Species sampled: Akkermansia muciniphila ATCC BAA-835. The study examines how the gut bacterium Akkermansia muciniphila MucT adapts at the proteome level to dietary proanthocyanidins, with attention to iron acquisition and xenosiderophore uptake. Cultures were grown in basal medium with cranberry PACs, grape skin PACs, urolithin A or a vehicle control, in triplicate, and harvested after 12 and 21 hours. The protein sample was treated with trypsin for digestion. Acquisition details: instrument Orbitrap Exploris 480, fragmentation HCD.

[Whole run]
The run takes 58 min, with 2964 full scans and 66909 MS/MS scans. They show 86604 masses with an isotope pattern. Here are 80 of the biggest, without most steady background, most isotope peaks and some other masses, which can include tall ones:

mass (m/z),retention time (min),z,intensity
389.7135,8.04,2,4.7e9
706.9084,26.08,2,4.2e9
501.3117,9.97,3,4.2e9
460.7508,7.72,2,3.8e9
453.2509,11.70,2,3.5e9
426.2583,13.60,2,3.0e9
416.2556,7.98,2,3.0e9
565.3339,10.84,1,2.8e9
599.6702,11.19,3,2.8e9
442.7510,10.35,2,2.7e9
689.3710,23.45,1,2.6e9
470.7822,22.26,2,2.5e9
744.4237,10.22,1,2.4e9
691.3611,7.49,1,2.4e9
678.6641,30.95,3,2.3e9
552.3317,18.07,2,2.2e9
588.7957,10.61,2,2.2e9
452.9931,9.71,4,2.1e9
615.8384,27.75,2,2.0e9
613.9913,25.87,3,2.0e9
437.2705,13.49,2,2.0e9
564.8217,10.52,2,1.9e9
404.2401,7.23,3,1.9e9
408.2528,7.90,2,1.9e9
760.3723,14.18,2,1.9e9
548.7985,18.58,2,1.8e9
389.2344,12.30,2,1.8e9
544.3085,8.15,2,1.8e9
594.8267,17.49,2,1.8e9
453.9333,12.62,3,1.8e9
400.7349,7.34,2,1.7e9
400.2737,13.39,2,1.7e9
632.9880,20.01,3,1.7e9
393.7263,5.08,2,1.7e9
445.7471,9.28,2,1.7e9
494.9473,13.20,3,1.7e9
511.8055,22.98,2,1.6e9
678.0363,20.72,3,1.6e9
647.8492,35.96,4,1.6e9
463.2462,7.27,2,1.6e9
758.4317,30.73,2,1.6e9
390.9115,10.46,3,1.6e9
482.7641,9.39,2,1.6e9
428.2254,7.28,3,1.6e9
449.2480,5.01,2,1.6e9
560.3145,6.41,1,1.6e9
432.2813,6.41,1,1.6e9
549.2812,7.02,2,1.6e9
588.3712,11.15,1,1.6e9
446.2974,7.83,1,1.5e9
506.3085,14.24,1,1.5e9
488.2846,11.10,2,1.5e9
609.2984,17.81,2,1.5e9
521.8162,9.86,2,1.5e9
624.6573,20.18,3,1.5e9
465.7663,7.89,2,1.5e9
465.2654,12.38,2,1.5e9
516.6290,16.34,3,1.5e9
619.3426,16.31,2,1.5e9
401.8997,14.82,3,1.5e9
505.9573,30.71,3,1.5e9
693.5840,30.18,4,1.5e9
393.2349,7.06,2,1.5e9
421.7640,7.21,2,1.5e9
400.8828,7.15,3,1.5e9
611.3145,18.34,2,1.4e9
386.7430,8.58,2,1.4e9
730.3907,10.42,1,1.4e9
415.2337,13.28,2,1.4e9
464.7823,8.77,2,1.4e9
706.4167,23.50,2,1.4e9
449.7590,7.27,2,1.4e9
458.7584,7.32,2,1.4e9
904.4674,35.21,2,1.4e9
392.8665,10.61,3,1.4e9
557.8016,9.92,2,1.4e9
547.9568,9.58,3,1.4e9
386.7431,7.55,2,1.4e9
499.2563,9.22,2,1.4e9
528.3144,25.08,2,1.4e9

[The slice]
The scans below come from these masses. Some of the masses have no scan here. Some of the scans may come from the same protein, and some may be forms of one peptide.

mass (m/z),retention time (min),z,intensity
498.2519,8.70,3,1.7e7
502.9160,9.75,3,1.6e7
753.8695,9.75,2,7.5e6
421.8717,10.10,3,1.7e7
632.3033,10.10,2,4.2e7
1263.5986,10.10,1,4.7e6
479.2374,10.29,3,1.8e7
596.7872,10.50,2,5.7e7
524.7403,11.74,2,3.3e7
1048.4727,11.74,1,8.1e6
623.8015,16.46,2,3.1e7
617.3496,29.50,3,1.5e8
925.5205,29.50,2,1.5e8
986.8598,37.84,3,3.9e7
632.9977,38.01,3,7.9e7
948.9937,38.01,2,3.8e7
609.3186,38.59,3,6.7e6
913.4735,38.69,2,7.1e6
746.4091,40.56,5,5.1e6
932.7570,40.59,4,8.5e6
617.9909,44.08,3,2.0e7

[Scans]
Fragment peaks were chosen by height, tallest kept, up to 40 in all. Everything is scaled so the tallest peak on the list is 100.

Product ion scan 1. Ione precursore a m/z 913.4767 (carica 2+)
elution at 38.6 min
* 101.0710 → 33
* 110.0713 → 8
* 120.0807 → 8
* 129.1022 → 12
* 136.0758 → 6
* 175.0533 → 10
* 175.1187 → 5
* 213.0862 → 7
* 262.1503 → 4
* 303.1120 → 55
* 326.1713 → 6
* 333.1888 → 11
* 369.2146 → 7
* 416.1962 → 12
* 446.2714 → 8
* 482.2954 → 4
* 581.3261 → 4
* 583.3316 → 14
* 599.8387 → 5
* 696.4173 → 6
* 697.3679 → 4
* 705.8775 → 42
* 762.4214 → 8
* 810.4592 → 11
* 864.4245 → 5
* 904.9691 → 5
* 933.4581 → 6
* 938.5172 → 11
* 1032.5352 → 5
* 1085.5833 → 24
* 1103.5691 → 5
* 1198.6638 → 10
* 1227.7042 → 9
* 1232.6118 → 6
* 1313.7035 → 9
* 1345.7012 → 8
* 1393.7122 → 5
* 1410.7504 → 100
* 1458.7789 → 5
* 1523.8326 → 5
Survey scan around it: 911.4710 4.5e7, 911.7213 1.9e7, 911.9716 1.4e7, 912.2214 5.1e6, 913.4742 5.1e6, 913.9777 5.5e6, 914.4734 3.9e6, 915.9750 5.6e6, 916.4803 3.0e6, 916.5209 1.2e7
Identified fragments:
175.1187 y1
262.1503 y2
333.1888 y3
446.2714 y4
583.3316 y5
696.4173 y6
810.4592 y7
938.5172 y8
1085.5833 y9
1198.6638 y10
599.8387 y10++
1313.7035 y11
1410.7504 y12
705.8775 y12++
1523.8326 y13
762.4214 y13++
175.0533 b2
303.1120 b3
416.1962 b4
1393.7122 y12-NH3
697.3679 y12-NH3++
213.0862 int(PD)
326.1713 int(LPD)
101.0710 imm. Q
110.0713 imm. H
120.0807 imm. F
Interpretation: CAQLPDIFQNIHLASR
Reliability: 99%

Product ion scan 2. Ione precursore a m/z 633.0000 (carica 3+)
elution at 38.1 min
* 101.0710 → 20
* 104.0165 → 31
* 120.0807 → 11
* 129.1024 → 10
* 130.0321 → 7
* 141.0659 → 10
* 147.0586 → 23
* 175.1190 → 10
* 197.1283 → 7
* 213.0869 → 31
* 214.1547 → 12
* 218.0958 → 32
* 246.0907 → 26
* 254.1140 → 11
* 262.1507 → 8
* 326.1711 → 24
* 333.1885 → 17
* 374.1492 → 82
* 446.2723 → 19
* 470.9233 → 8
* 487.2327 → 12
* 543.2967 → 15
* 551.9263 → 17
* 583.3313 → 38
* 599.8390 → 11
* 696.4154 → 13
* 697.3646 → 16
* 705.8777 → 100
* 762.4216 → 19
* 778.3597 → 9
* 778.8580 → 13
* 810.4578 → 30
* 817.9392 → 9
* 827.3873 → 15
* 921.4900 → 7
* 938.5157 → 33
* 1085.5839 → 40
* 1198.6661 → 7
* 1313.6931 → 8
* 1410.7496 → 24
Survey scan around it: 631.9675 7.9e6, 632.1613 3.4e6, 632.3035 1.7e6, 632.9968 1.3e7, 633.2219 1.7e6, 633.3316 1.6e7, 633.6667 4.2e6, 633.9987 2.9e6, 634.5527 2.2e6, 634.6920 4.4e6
Relative to scan 1, the neutral mass is about 71.04 Da heavier. The peaks in common include that scan's y8, y9, y10, y10++, y11, y12, y12++ and y13++. Moved by the same mass: that scan's b2 to 246.0907, b3 to 374.1492, b4 to 487.2327.
Identified fragments:
175.1190 y1
262.1507 y2
333.1885 y3
446.2723 y4
583.3313 y5
696.4154 y6
810.4578 y7
938.5157 y8
1085.5839 y9
543.2967 y9++
1198.6661 y10
599.8390 y10++
1313.6931 y11
1410.7496 y12
705.8777 y12++
762.4216 y13++
246.0907 b2
374.1492 b3
487.2327 b4
921.4900 y8-NH3
697.3646 y12-NH3++
817.9392 y14-NH3++
147.0586 a1
218.0958 a2
213.0869 int(PD)
326.1711 int(LPD)
101.0710 imm. Q
120.0807 imm. F
Interpretation: C[Propionamide]AQLPDIFQNIHLASR
Reliability: 70%

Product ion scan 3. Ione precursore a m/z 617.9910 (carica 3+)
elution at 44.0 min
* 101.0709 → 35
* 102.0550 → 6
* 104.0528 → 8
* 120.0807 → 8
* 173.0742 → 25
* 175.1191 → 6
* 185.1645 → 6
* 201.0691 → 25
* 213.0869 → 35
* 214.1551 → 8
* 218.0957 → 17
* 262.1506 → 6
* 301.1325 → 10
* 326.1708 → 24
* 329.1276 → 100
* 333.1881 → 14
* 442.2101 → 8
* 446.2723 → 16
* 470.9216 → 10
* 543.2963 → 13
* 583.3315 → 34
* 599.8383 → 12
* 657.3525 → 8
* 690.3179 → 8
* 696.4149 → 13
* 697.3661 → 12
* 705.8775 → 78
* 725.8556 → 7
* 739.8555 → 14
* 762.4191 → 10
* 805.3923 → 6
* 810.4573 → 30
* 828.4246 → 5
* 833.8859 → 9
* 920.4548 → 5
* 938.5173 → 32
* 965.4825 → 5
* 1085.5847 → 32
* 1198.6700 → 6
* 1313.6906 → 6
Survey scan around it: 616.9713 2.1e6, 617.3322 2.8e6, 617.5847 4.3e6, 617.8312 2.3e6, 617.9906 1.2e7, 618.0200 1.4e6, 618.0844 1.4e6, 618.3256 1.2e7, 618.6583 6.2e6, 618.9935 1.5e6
Compared with scan 1, the neutral mass is about 26.01 Da heavier. Recurring here: that scan's y7, y8, y9, y10, y10++, y11, y12++ and y13++. Moved by the same mass: that scan's b2 to 201.0691, b3 to 329.1276, b4 to 442.2101.
Identified fragments:
175.1191 y1
262.1506 y2
333.1881 y3
446.2723 y4
583.3315 y5
696.4149 y6
810.4573 y7
938.5173 y8
1085.5847 y9
543.2963 y9++
1198.6700 y10
599.8383 y10++
1313.6906 y11
657.3525 y11++
705.8775 y12++
762.4191 y13++
201.0691 b2
329.1276 b3
442.2101 b4
697.3661 y12-NH3++
173.0742 a2
301.1325 a3
213.0869 int(PD)
326.1708 int(LPD)
101.0709 imm. Q
120.0807 imm. F
Interpretation: [Delta:H(2)C(2)]-CAQLPDIFQNIHLASR
Reliability: 90%

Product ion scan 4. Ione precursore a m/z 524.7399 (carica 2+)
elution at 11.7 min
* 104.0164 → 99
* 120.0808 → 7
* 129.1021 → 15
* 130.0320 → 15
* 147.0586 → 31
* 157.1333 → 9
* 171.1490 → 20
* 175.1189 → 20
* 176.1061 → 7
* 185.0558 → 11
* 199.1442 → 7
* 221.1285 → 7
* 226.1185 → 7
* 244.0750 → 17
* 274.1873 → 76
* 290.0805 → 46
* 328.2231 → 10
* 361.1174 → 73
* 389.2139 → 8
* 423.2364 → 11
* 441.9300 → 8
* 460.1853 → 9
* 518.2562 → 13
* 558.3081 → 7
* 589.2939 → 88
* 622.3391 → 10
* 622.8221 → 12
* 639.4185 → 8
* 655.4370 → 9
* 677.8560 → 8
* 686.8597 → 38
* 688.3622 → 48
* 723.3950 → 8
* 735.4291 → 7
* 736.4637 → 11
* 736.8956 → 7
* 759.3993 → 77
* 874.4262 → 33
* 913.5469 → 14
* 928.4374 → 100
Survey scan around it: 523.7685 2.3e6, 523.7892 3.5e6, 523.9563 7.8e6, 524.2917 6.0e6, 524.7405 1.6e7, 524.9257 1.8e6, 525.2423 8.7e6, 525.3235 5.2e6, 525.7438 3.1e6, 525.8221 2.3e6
Identified fragments:
175.1189 y1
274.1873 y2
389.2139 y3
518.2562 y4
589.2939 y5
688.3622 y6
759.3993 y7
874.4262 y8
290.0805 b2
361.1174 b3
460.1853 b4
147.0586 a1
Interpretation: C[Propionamide]DAVAEDVR
Reliability: 90%

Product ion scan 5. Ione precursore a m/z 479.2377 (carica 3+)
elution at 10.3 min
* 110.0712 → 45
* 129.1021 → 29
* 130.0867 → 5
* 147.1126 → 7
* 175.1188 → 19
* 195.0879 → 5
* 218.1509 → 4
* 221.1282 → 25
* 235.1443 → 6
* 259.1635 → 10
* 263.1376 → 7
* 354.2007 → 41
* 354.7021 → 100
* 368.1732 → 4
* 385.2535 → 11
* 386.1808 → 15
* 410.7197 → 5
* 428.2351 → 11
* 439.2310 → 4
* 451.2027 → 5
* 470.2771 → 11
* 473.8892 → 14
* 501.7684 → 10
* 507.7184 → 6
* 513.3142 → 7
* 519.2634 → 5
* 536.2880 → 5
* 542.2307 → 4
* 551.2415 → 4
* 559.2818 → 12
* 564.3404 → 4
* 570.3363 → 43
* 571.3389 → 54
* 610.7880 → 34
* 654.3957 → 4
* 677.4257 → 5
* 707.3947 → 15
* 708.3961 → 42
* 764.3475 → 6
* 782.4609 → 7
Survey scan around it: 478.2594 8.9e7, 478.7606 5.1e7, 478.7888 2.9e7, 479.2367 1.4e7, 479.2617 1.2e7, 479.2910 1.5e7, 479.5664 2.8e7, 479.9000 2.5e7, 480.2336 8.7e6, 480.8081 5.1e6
Identified fragments:
175.1188 y1
259.1635 y4++
501.7684 y9++
559.2818 y10++
610.7880 y11++
Interpretation: SKCDAVAEDVRSR
Reliability: 90%
Apparently also in the isolation window: TFHGQPLR [z=2] - y3 385.2535, b3 386.1808, y4 513.3142, y5 570.3363, y6 707.3947

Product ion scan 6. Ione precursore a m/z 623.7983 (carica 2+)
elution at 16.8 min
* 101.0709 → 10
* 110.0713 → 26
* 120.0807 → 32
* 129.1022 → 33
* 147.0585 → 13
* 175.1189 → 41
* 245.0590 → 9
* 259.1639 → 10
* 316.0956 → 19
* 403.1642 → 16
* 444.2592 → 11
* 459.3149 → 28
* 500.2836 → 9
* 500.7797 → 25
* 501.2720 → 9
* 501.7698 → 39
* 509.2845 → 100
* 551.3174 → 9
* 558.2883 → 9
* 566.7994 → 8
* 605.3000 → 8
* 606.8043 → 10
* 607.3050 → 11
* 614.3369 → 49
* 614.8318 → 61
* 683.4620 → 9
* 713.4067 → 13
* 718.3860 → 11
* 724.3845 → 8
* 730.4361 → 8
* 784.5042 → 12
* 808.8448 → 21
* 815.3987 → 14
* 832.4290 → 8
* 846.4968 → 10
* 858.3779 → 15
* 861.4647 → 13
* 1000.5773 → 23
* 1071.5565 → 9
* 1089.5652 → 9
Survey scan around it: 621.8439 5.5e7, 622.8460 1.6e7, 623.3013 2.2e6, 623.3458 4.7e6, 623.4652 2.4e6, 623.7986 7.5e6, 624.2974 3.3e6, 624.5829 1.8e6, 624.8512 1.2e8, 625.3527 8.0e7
Identified fragments:
175.1189 y1
832.4290 y7
501.7698 y9++
245.0590 b2
316.0956 b3
614.3369 y5-H2O
815.3987 y7-NH3
Interpretation: [Delta:H(2)C(2)]-CDAVAEDVRSR
Reliability: 30%

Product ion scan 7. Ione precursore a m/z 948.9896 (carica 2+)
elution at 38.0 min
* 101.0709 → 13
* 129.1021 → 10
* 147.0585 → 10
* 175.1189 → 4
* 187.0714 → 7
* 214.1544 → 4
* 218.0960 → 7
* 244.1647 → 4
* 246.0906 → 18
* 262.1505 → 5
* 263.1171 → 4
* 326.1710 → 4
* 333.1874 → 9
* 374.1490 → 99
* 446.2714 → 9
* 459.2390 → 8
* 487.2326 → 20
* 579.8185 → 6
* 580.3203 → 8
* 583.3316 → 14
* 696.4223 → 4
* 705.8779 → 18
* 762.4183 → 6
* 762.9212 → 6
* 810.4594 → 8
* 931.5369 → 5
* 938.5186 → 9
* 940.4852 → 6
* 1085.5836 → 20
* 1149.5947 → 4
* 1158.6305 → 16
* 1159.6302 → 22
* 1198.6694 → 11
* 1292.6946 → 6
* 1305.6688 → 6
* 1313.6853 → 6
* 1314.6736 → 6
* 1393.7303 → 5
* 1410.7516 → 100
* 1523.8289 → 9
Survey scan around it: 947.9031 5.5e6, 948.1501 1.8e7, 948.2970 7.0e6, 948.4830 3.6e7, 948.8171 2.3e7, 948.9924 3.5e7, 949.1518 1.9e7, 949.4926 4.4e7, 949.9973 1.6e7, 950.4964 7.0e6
Against scan 1, the neutral mass is about 71.03 Da heavier. Recurring here: scan 1's y8, y9, y10, y11, y12, y12++, y13 and y13++. Shifted by that mass: scan 1's b4 to 487.2326.
Identified fragments:
175.1189 y1
262.1505 y2
333.1874 y3
446.2714 y4
583.3316 y5
696.4223 y6
810.4594 y7
938.5186 y8
1085.5836 y9
1198.6694 y10
1313.6853 y11
1410.7516 y12
705.8779 y12++
1523.8289 y13
762.4183 y13++
246.0906 b2
374.1490 b3
487.2326 b4
1393.7303 y12-NH3
147.0585 a1
218.0960 a2
459.2390 a4
940.4852 prec-NH3++
326.1710 int(LPD)
101.0709 imm. Q
762.9212 y13++ isotope
Interpretation: C[Propionamide]AQLPDIFQNIHLASR
Reliability: 75%

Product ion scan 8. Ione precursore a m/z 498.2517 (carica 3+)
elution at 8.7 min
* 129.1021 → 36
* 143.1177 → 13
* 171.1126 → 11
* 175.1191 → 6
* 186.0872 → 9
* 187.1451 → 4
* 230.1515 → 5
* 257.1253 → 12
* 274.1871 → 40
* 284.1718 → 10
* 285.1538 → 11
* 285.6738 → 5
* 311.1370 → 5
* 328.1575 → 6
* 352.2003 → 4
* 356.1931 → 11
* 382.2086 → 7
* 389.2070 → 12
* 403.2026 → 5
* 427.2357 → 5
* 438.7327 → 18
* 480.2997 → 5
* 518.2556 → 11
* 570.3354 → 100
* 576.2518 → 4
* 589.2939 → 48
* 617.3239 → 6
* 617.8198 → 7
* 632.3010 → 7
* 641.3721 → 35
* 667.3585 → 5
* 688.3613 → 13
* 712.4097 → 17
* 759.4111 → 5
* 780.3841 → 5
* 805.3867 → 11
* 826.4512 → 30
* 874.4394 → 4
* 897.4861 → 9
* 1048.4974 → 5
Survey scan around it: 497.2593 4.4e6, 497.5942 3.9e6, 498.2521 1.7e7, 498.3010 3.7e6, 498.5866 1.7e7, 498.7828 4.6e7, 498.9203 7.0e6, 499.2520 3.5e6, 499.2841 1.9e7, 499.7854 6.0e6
Compared with scan 4, this peptide measures about 444.27 Da heavier. Recurring here: scan 4's y1, y2, y3, y4, y5, y6, y7 and y8. Moved by the same mass: that scan's b3 to 805.3867 (b7 here).
Identified fragments:
175.1191 y1
274.1871 y2
389.2070 y3
518.2556 y4
589.2939 y5
688.3613 y6
759.4111 y7
874.4394 y8
632.3010 y11++
230.1515 b2
805.3867 b7
403.2026 b7++
Interpretation: TKSKC[Propionamide]DAVAEDVR
Reliability: 70%

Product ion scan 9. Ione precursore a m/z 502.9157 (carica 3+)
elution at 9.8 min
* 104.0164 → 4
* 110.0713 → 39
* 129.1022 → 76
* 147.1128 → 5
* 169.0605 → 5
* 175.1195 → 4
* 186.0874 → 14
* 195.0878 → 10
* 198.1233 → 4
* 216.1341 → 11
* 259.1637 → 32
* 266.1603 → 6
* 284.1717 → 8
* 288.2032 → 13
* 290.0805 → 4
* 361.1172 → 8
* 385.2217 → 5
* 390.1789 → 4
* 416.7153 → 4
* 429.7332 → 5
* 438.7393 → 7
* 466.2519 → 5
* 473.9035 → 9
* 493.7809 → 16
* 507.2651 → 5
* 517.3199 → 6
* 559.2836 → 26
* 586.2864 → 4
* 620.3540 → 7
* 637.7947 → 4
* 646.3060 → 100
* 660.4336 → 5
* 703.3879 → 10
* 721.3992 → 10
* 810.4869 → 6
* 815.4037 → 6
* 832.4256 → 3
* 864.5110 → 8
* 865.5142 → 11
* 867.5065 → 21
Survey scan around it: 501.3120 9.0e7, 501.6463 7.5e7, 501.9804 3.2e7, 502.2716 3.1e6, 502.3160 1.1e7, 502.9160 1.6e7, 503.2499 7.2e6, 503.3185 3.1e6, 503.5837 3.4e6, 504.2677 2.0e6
Against scan 5, the neutral mass is about 71.03 Da heavier. Recurring here: scan 5's y1, y4++ and y10++. Moved by the same mass, divided by the ion's charge: that scan's y11++ to 646.3060.
Identified fragments:
175.1195 y1
517.3199 y4
259.1637 y4++
832.4256 y7
416.7153 y7++
466.2519 y8++
559.2836 y10++
646.3060 y11++
473.9035 y12+++
216.1341 b2
390.1789 b3
815.4037 y7-NH3
637.7947 y11-NH3++
198.1233 b2-H2O
361.1172 int(C[Propionamide]DA)
Interpretation: SKC[Propionamide]DAVAEDVRSR
Reliability: 90%

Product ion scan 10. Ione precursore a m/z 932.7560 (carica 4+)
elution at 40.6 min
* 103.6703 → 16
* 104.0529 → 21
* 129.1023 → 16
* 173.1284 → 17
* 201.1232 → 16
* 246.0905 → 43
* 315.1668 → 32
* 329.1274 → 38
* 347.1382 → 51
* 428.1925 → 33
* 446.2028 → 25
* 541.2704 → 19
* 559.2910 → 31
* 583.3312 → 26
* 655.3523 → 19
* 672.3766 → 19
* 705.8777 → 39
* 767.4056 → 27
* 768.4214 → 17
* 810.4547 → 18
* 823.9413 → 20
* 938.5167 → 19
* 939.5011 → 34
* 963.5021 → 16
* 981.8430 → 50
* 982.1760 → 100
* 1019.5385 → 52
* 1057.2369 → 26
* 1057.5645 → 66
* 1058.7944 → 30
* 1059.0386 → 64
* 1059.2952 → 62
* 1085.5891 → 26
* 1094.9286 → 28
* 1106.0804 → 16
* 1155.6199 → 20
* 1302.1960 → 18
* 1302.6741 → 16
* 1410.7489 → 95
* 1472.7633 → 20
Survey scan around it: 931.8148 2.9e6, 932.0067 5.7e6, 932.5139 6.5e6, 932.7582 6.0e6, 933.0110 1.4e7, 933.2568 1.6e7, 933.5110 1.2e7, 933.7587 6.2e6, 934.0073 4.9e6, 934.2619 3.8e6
Identified fragments:
583.3312 y5
810.4547 y7
938.5167 y8
1085.5891 y9
1410.7489 y12
705.8777 y12++
981.8430 y28+++
1019.5385 y29+++
1057.2369 y30+++
246.0905 b2
347.1382 b3
446.2028 b4
559.2910 b5
672.3766 b6
1094.9286 b31+++
329.1274 b3-H2O
428.1925 b4-H2O
655.3523 b6-NH3
768.4214 b7-NH3
173.1284 int(TV-CO)
201.1232 int(TV)
315.1668 int(NTV)
104.0529 imm. M
982.1760 y28+++ isotope
1057.5645 y30+++ isotope
Interpretation: MNTVLIIGAGGVGHVVANKC[Propionamide]AQLPDIFQNIHLASR
Reliability: 30%

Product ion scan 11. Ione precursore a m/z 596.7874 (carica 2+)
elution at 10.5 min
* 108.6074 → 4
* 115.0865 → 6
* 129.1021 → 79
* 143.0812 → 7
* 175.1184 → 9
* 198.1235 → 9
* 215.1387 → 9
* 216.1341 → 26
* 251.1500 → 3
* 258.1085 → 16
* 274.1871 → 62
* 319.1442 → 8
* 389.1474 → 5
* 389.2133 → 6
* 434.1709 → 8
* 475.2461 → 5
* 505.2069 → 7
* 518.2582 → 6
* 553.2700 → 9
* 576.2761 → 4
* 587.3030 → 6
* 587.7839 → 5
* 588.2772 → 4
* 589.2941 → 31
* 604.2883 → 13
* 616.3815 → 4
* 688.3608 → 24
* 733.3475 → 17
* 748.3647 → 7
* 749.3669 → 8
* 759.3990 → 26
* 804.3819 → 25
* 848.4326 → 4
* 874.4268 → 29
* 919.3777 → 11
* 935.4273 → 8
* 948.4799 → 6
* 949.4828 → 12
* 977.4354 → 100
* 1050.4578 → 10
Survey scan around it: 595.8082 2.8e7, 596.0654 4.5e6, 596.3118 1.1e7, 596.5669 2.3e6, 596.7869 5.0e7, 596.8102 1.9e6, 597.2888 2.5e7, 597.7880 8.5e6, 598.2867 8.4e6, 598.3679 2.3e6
Against scan 4, this peptide measures about 144.10 Da heavier. Shared peaks include scan 4's y1, y2, y3, y4, y5, y6, y7 and y8. Shifted by that mass: scan 4's b2 to 434.1709 (b4 here), b3 to 505.2069 (b5 here).
Identified fragments:
175.1184 y1
274.1871 y2
389.2133 y3
518.2582 y4
589.2941 y5
688.3608 y6
759.3990 y7
874.4268 y8
977.4354 y9
553.2700 y10++
216.1341 b2
319.1442 b3
434.1709 b4
505.2069 b5
919.3777 b9
198.1235 b2-H2O
587.7839 prec-H2O++
588.2772 prec-NH3++
389.1474 int(CDAV)
Interpretation: SKCDAVAEDVR
Reliability: 99%

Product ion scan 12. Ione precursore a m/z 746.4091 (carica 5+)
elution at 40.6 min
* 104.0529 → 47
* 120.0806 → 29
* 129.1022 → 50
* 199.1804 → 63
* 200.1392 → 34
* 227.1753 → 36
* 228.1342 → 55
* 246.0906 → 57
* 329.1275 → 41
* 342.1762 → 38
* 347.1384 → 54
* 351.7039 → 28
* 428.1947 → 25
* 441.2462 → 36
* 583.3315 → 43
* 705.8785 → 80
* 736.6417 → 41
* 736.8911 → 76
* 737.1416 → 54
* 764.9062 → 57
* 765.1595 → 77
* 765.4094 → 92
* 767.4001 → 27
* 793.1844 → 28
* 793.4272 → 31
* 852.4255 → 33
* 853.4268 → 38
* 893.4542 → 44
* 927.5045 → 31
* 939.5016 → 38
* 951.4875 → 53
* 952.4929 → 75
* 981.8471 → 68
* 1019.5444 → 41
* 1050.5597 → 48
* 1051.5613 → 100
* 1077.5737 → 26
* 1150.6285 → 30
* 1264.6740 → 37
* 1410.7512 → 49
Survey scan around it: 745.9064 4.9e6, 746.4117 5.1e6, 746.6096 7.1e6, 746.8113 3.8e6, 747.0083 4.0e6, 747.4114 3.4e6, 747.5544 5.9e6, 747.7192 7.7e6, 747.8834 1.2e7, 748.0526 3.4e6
Identified fragments:
583.3315 y5
1410.7512 y12
705.8785 y12++
981.8471 y28+++
1019.5444 y29+++
246.0906 b2
347.1384 b3
793.4272 y7-NH3
1264.6740 y22-NH3++
329.1275 b3-H2O
428.1947 b4-H2O
1150.6285 b23-H2O++
104.0529 imm. M
120.0806 imm. F
Interpretation: MNTVLIIGAGGVGHVVANKC[Propionamide]AQLPDIFQNIHLASR
Reliability: 30%

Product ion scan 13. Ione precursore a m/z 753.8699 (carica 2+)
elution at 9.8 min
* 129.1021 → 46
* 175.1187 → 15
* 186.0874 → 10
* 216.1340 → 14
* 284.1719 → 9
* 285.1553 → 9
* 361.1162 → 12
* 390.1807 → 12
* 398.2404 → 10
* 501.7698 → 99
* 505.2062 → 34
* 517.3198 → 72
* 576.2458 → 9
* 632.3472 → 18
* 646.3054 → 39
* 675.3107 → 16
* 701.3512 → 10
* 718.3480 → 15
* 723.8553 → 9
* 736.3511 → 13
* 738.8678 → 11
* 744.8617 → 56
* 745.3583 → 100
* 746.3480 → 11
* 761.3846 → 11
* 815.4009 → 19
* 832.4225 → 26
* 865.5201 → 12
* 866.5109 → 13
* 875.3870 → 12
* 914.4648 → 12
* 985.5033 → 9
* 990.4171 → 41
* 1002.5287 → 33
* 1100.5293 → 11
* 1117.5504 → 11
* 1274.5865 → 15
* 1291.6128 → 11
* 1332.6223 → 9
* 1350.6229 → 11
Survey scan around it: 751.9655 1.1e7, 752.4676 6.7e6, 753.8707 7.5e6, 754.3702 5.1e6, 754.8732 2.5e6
Same neutral mass as scan 9, in a different charge state and at about the same time. Recurring here: scan 9's b2, b3, y1, y4, y7 and y11++.
Identified fragments:
175.1187 y1
517.3198 y4
632.3472 y5
761.3846 y6
832.4225 y7
1002.5287 y9
501.7698 y9++
1117.5504 y10
1291.6128 y11
646.3054 y11++
216.1340 b2
390.1807 b3
505.2062 b4
576.2458 b5
675.3107 b6
746.3480 b7
875.3870 b8
990.4171 b9
1332.6223 b12
815.4009 y7-NH3
914.4648 y8-NH3
985.5033 y9-NH3
1100.5293 y10-NH3
1274.5865 y11-NH3
701.3512 y12-H2O++
744.8617 prec-H2O++
745.3583 prec-NH3++
361.1162 int(C[Propionamide]DA)
Interpretation: SKC[Propionamide]DAVAEDVRSR
Reliability: 90%

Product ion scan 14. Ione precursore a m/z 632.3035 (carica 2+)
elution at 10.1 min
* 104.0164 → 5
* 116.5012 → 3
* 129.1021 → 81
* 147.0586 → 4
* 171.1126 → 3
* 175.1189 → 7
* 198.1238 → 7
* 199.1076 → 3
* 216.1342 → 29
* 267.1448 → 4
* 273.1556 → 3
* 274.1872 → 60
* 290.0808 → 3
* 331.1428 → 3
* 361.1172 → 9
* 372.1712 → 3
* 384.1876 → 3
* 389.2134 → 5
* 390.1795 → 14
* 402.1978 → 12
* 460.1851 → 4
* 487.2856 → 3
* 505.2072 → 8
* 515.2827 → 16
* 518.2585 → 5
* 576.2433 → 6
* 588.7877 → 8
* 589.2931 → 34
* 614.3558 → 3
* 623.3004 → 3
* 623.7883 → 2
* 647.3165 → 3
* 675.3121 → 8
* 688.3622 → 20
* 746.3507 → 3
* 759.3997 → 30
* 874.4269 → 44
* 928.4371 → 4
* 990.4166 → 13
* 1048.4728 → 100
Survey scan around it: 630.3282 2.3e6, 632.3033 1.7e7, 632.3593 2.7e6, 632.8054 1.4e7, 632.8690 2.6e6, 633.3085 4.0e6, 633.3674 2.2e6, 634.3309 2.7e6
Compared with scan 11, this peptide measures about 71.03 Da heavier. Shared peaks include scan 11's y1, y2, y3, y4, y5, y6, y7 and y8. Shifted by that mass: that scan's b3 to 390.1795, b4 to 505.2072, b5 to 576.2433, b9 to 990.4166, y9 to 1048.4728.
Identified fragments:
175.1189 y1
274.1872 y2
389.2134 y3
518.2585 y4
589.2931 y5
688.3622 y6
759.3997 y7
874.4269 y8
1048.4728 y9
588.7877 y10++
216.1342 b2
390.1795 b3
505.2072 b4
576.2433 b5
675.3121 b6
746.3507 b7
990.4166 b9
198.1238 b2-H2O
199.1076 b2-NH3
372.1712 b3-H2O
647.3165 a6
623.3004 prec-H2O++
623.7883 prec-NH3++
171.1126 int(AV)
290.0808 int(C[Propionamide]D)
361.1172 int(C[Propionamide]DA)
460.1851 int(C[Propionamide]DAV)
Interpretation: SKC[Propionamide]DAVAEDVR
Reliability: 90%

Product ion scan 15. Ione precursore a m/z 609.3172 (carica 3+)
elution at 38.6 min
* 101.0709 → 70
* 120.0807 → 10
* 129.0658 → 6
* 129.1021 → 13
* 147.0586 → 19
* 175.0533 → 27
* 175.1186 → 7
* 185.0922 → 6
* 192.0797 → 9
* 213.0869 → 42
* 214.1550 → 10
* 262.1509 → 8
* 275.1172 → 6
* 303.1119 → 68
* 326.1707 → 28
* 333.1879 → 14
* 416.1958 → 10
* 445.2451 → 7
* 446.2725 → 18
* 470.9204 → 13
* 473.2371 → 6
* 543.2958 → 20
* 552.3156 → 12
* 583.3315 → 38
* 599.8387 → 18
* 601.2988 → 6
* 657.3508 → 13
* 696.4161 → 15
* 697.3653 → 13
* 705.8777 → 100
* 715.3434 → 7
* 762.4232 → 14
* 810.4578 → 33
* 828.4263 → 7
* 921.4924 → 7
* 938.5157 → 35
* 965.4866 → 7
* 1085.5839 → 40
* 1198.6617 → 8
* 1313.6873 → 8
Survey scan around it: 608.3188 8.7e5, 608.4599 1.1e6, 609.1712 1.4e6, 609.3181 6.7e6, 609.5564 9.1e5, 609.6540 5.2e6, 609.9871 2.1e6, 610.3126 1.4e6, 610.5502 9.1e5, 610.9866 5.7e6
The same neutral mass as scan 1, in a different charge state and at about the same time. Shared peaks include that scan's y7, y8, y9, y10, y10++, y11, y12++ and y13++.
Identified fragments:
175.1186 y1
262.1509 y2
333.1879 y3
446.2725 y4
583.3315 y5
696.4161 y6
810.4578 y7
938.5157 y8
1085.5839 y9
543.2958 y9++
1198.6617 y10
599.8387 y10++
1313.6873 y11
657.3508 y11++
705.8777 y12++
762.4232 y13++
175.0533 b2
303.1119 b3
416.1958 b4
921.4924 y8-NH3
697.3653 y12-NH3++
147.0586 a2
275.1172 a3
185.0922 int(PD-CO)
213.0869 int(PD)
326.1707 int(LPD)
473.2371 int(PDIF)
601.2988 int(PDIFQ)
715.3434 int(PDIFQN)
101.0709 imm. Q
120.0807 imm. F
Interpretation: CAQLPDIFQNIHLASR
Reliability: 99%

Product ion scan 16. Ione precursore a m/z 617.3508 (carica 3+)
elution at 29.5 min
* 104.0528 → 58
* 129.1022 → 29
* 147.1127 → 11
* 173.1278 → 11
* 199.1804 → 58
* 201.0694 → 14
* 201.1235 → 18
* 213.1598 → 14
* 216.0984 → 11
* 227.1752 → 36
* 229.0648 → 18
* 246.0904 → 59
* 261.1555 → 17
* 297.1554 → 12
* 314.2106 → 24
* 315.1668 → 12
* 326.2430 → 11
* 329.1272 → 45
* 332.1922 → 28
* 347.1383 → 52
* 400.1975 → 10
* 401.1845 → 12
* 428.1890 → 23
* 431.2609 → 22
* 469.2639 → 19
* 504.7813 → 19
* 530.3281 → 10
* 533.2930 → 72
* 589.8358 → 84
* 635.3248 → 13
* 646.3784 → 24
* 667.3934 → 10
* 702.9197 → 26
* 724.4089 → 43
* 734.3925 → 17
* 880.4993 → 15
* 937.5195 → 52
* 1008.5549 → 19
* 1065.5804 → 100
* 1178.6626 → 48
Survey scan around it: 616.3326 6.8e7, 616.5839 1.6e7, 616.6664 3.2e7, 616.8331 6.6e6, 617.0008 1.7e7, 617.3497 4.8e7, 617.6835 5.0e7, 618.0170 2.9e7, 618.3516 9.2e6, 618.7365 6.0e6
Identified fragments:
147.1127 y1
261.1555 y2
332.1922 y3
431.2609 y4
530.3281 y5
667.3934 y6
724.4089 y7
880.4993 y9
937.5195 y10
469.2639 y10++
1008.5549 y11
504.7813 y11++
1065.5804 y12
533.2930 y12++
1178.6626 y13
589.8358 y13++
646.3784 y14++
702.9197 y15++
246.0904 b2
347.1383 b3
129.1022 y1-H2O
315.1668 y3-NH3
229.0648 b2-NH3
329.1272 b3-H2O
173.1278 int(TV-CO)
199.1804 int(LI-CO)
201.1235 int(TV)
213.1598 int(VL)
216.0984 int(NT)
227.1752 int(LI)
326.2430 int(VLI)
104.0528 imm. M
Interpretation: MNTVLIIGAGGVGHVVANK
Reliability: 99%

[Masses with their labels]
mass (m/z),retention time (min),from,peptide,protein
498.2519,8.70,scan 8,TKSKC[Propionamide]DAVAEDVR (uncertain),"Saccharopine dehydrogenase (B2ULU8), if the peptide is right"
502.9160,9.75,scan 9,SKC[Propionamide]DAVAEDVRSR,Saccharopine dehydrogenase (B2ULU8)
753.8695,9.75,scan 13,SKC[Propionamide]DAVAEDVRSR,Saccharopine dehydrogenase (B2ULU8)
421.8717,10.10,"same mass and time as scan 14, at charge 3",SKC[Propionamide]DAVAEDVR,Saccharopine dehydrogenase (B2ULU8)
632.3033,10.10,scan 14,SKC[Propionamide]DAVAEDVR,Saccharopine dehydrogenase (B2ULU8)
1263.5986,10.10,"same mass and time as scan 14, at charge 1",SKC[Propionamide]DAVAEDVR,Saccharopine dehydrogenase (B2ULU8)
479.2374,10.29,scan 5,SKCDAVAEDVRSR,Saccharopine dehydrogenase (B2ULU8)
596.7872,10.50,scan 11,SKCDAVAEDVR,Saccharopine dehydrogenase (B2ULU8)
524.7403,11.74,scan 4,C[Propionamide]DAVAEDVR,Saccharopine dehydrogenase (B2ULU8)
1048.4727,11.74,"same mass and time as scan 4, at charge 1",C[Propionamide]DAVAEDVR,Saccharopine dehydrogenase (B2ULU8)
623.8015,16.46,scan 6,[Delta:H(2)C(2)]-CDAVAEDVRSR (only a guess),"Saccharopine dehydrogenase (B2ULU8), if the peptide is right"
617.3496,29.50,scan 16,MNTVLIIGAGGVGHVVANK,Saccharopine dehydrogenase (B2ULU8)
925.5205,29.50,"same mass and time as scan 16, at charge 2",MNTVLIIGAGGVGHVVANK,Saccharopine dehydrogenase (B2ULU8)
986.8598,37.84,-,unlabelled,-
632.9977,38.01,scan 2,C[Propionamide]AQLPDIFQNIHLASR (uncertain),"Saccharopine dehydrogenase (B2ULU8), if the peptide is right"
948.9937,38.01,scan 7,C[Propionamide]AQLPDIFQNIHLASR (uncertain),"Saccharopine dehydrogenase (B2ULU8), if the peptide is right"
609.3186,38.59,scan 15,CAQLPDIFQNIHLASR,Saccharopine dehydrogenase (B2ULU8)
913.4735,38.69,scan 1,CAQLPDIFQNIHLASR,Saccharopine dehydrogenase (B2ULU8)
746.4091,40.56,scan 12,MNTVLIIGAGGVGHVVANKC[Propionamide]AQLPDIFQNIHLASR (only a guess),"Saccharopine dehydrogenase (B2ULU8), if the peptide is right"
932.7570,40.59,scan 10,MNTVLIIGAGGVGHVVANKC[Propionamide]AQLPDIFQNIHLASR (only a guess),"Saccharopine dehydrogenase (B2ULU8), if the peptide is right"
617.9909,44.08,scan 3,[Delta:H(2)C(2)]-CAQLPDIFQNIHLASR,Saccharopine dehydrogenase (B2ULU8)

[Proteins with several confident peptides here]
- Scans 1, 3, 4, 5, 9, 11, 13, 14, 15 and 16: 5 peptides of Saccharopine dehydrogenase (Amuc_0148, B2ULU8). These scans cover residues 1-35 and 38-50 of its 409 residues. Scans 2, 6, 7, 8, 10 and 12 may belong here too.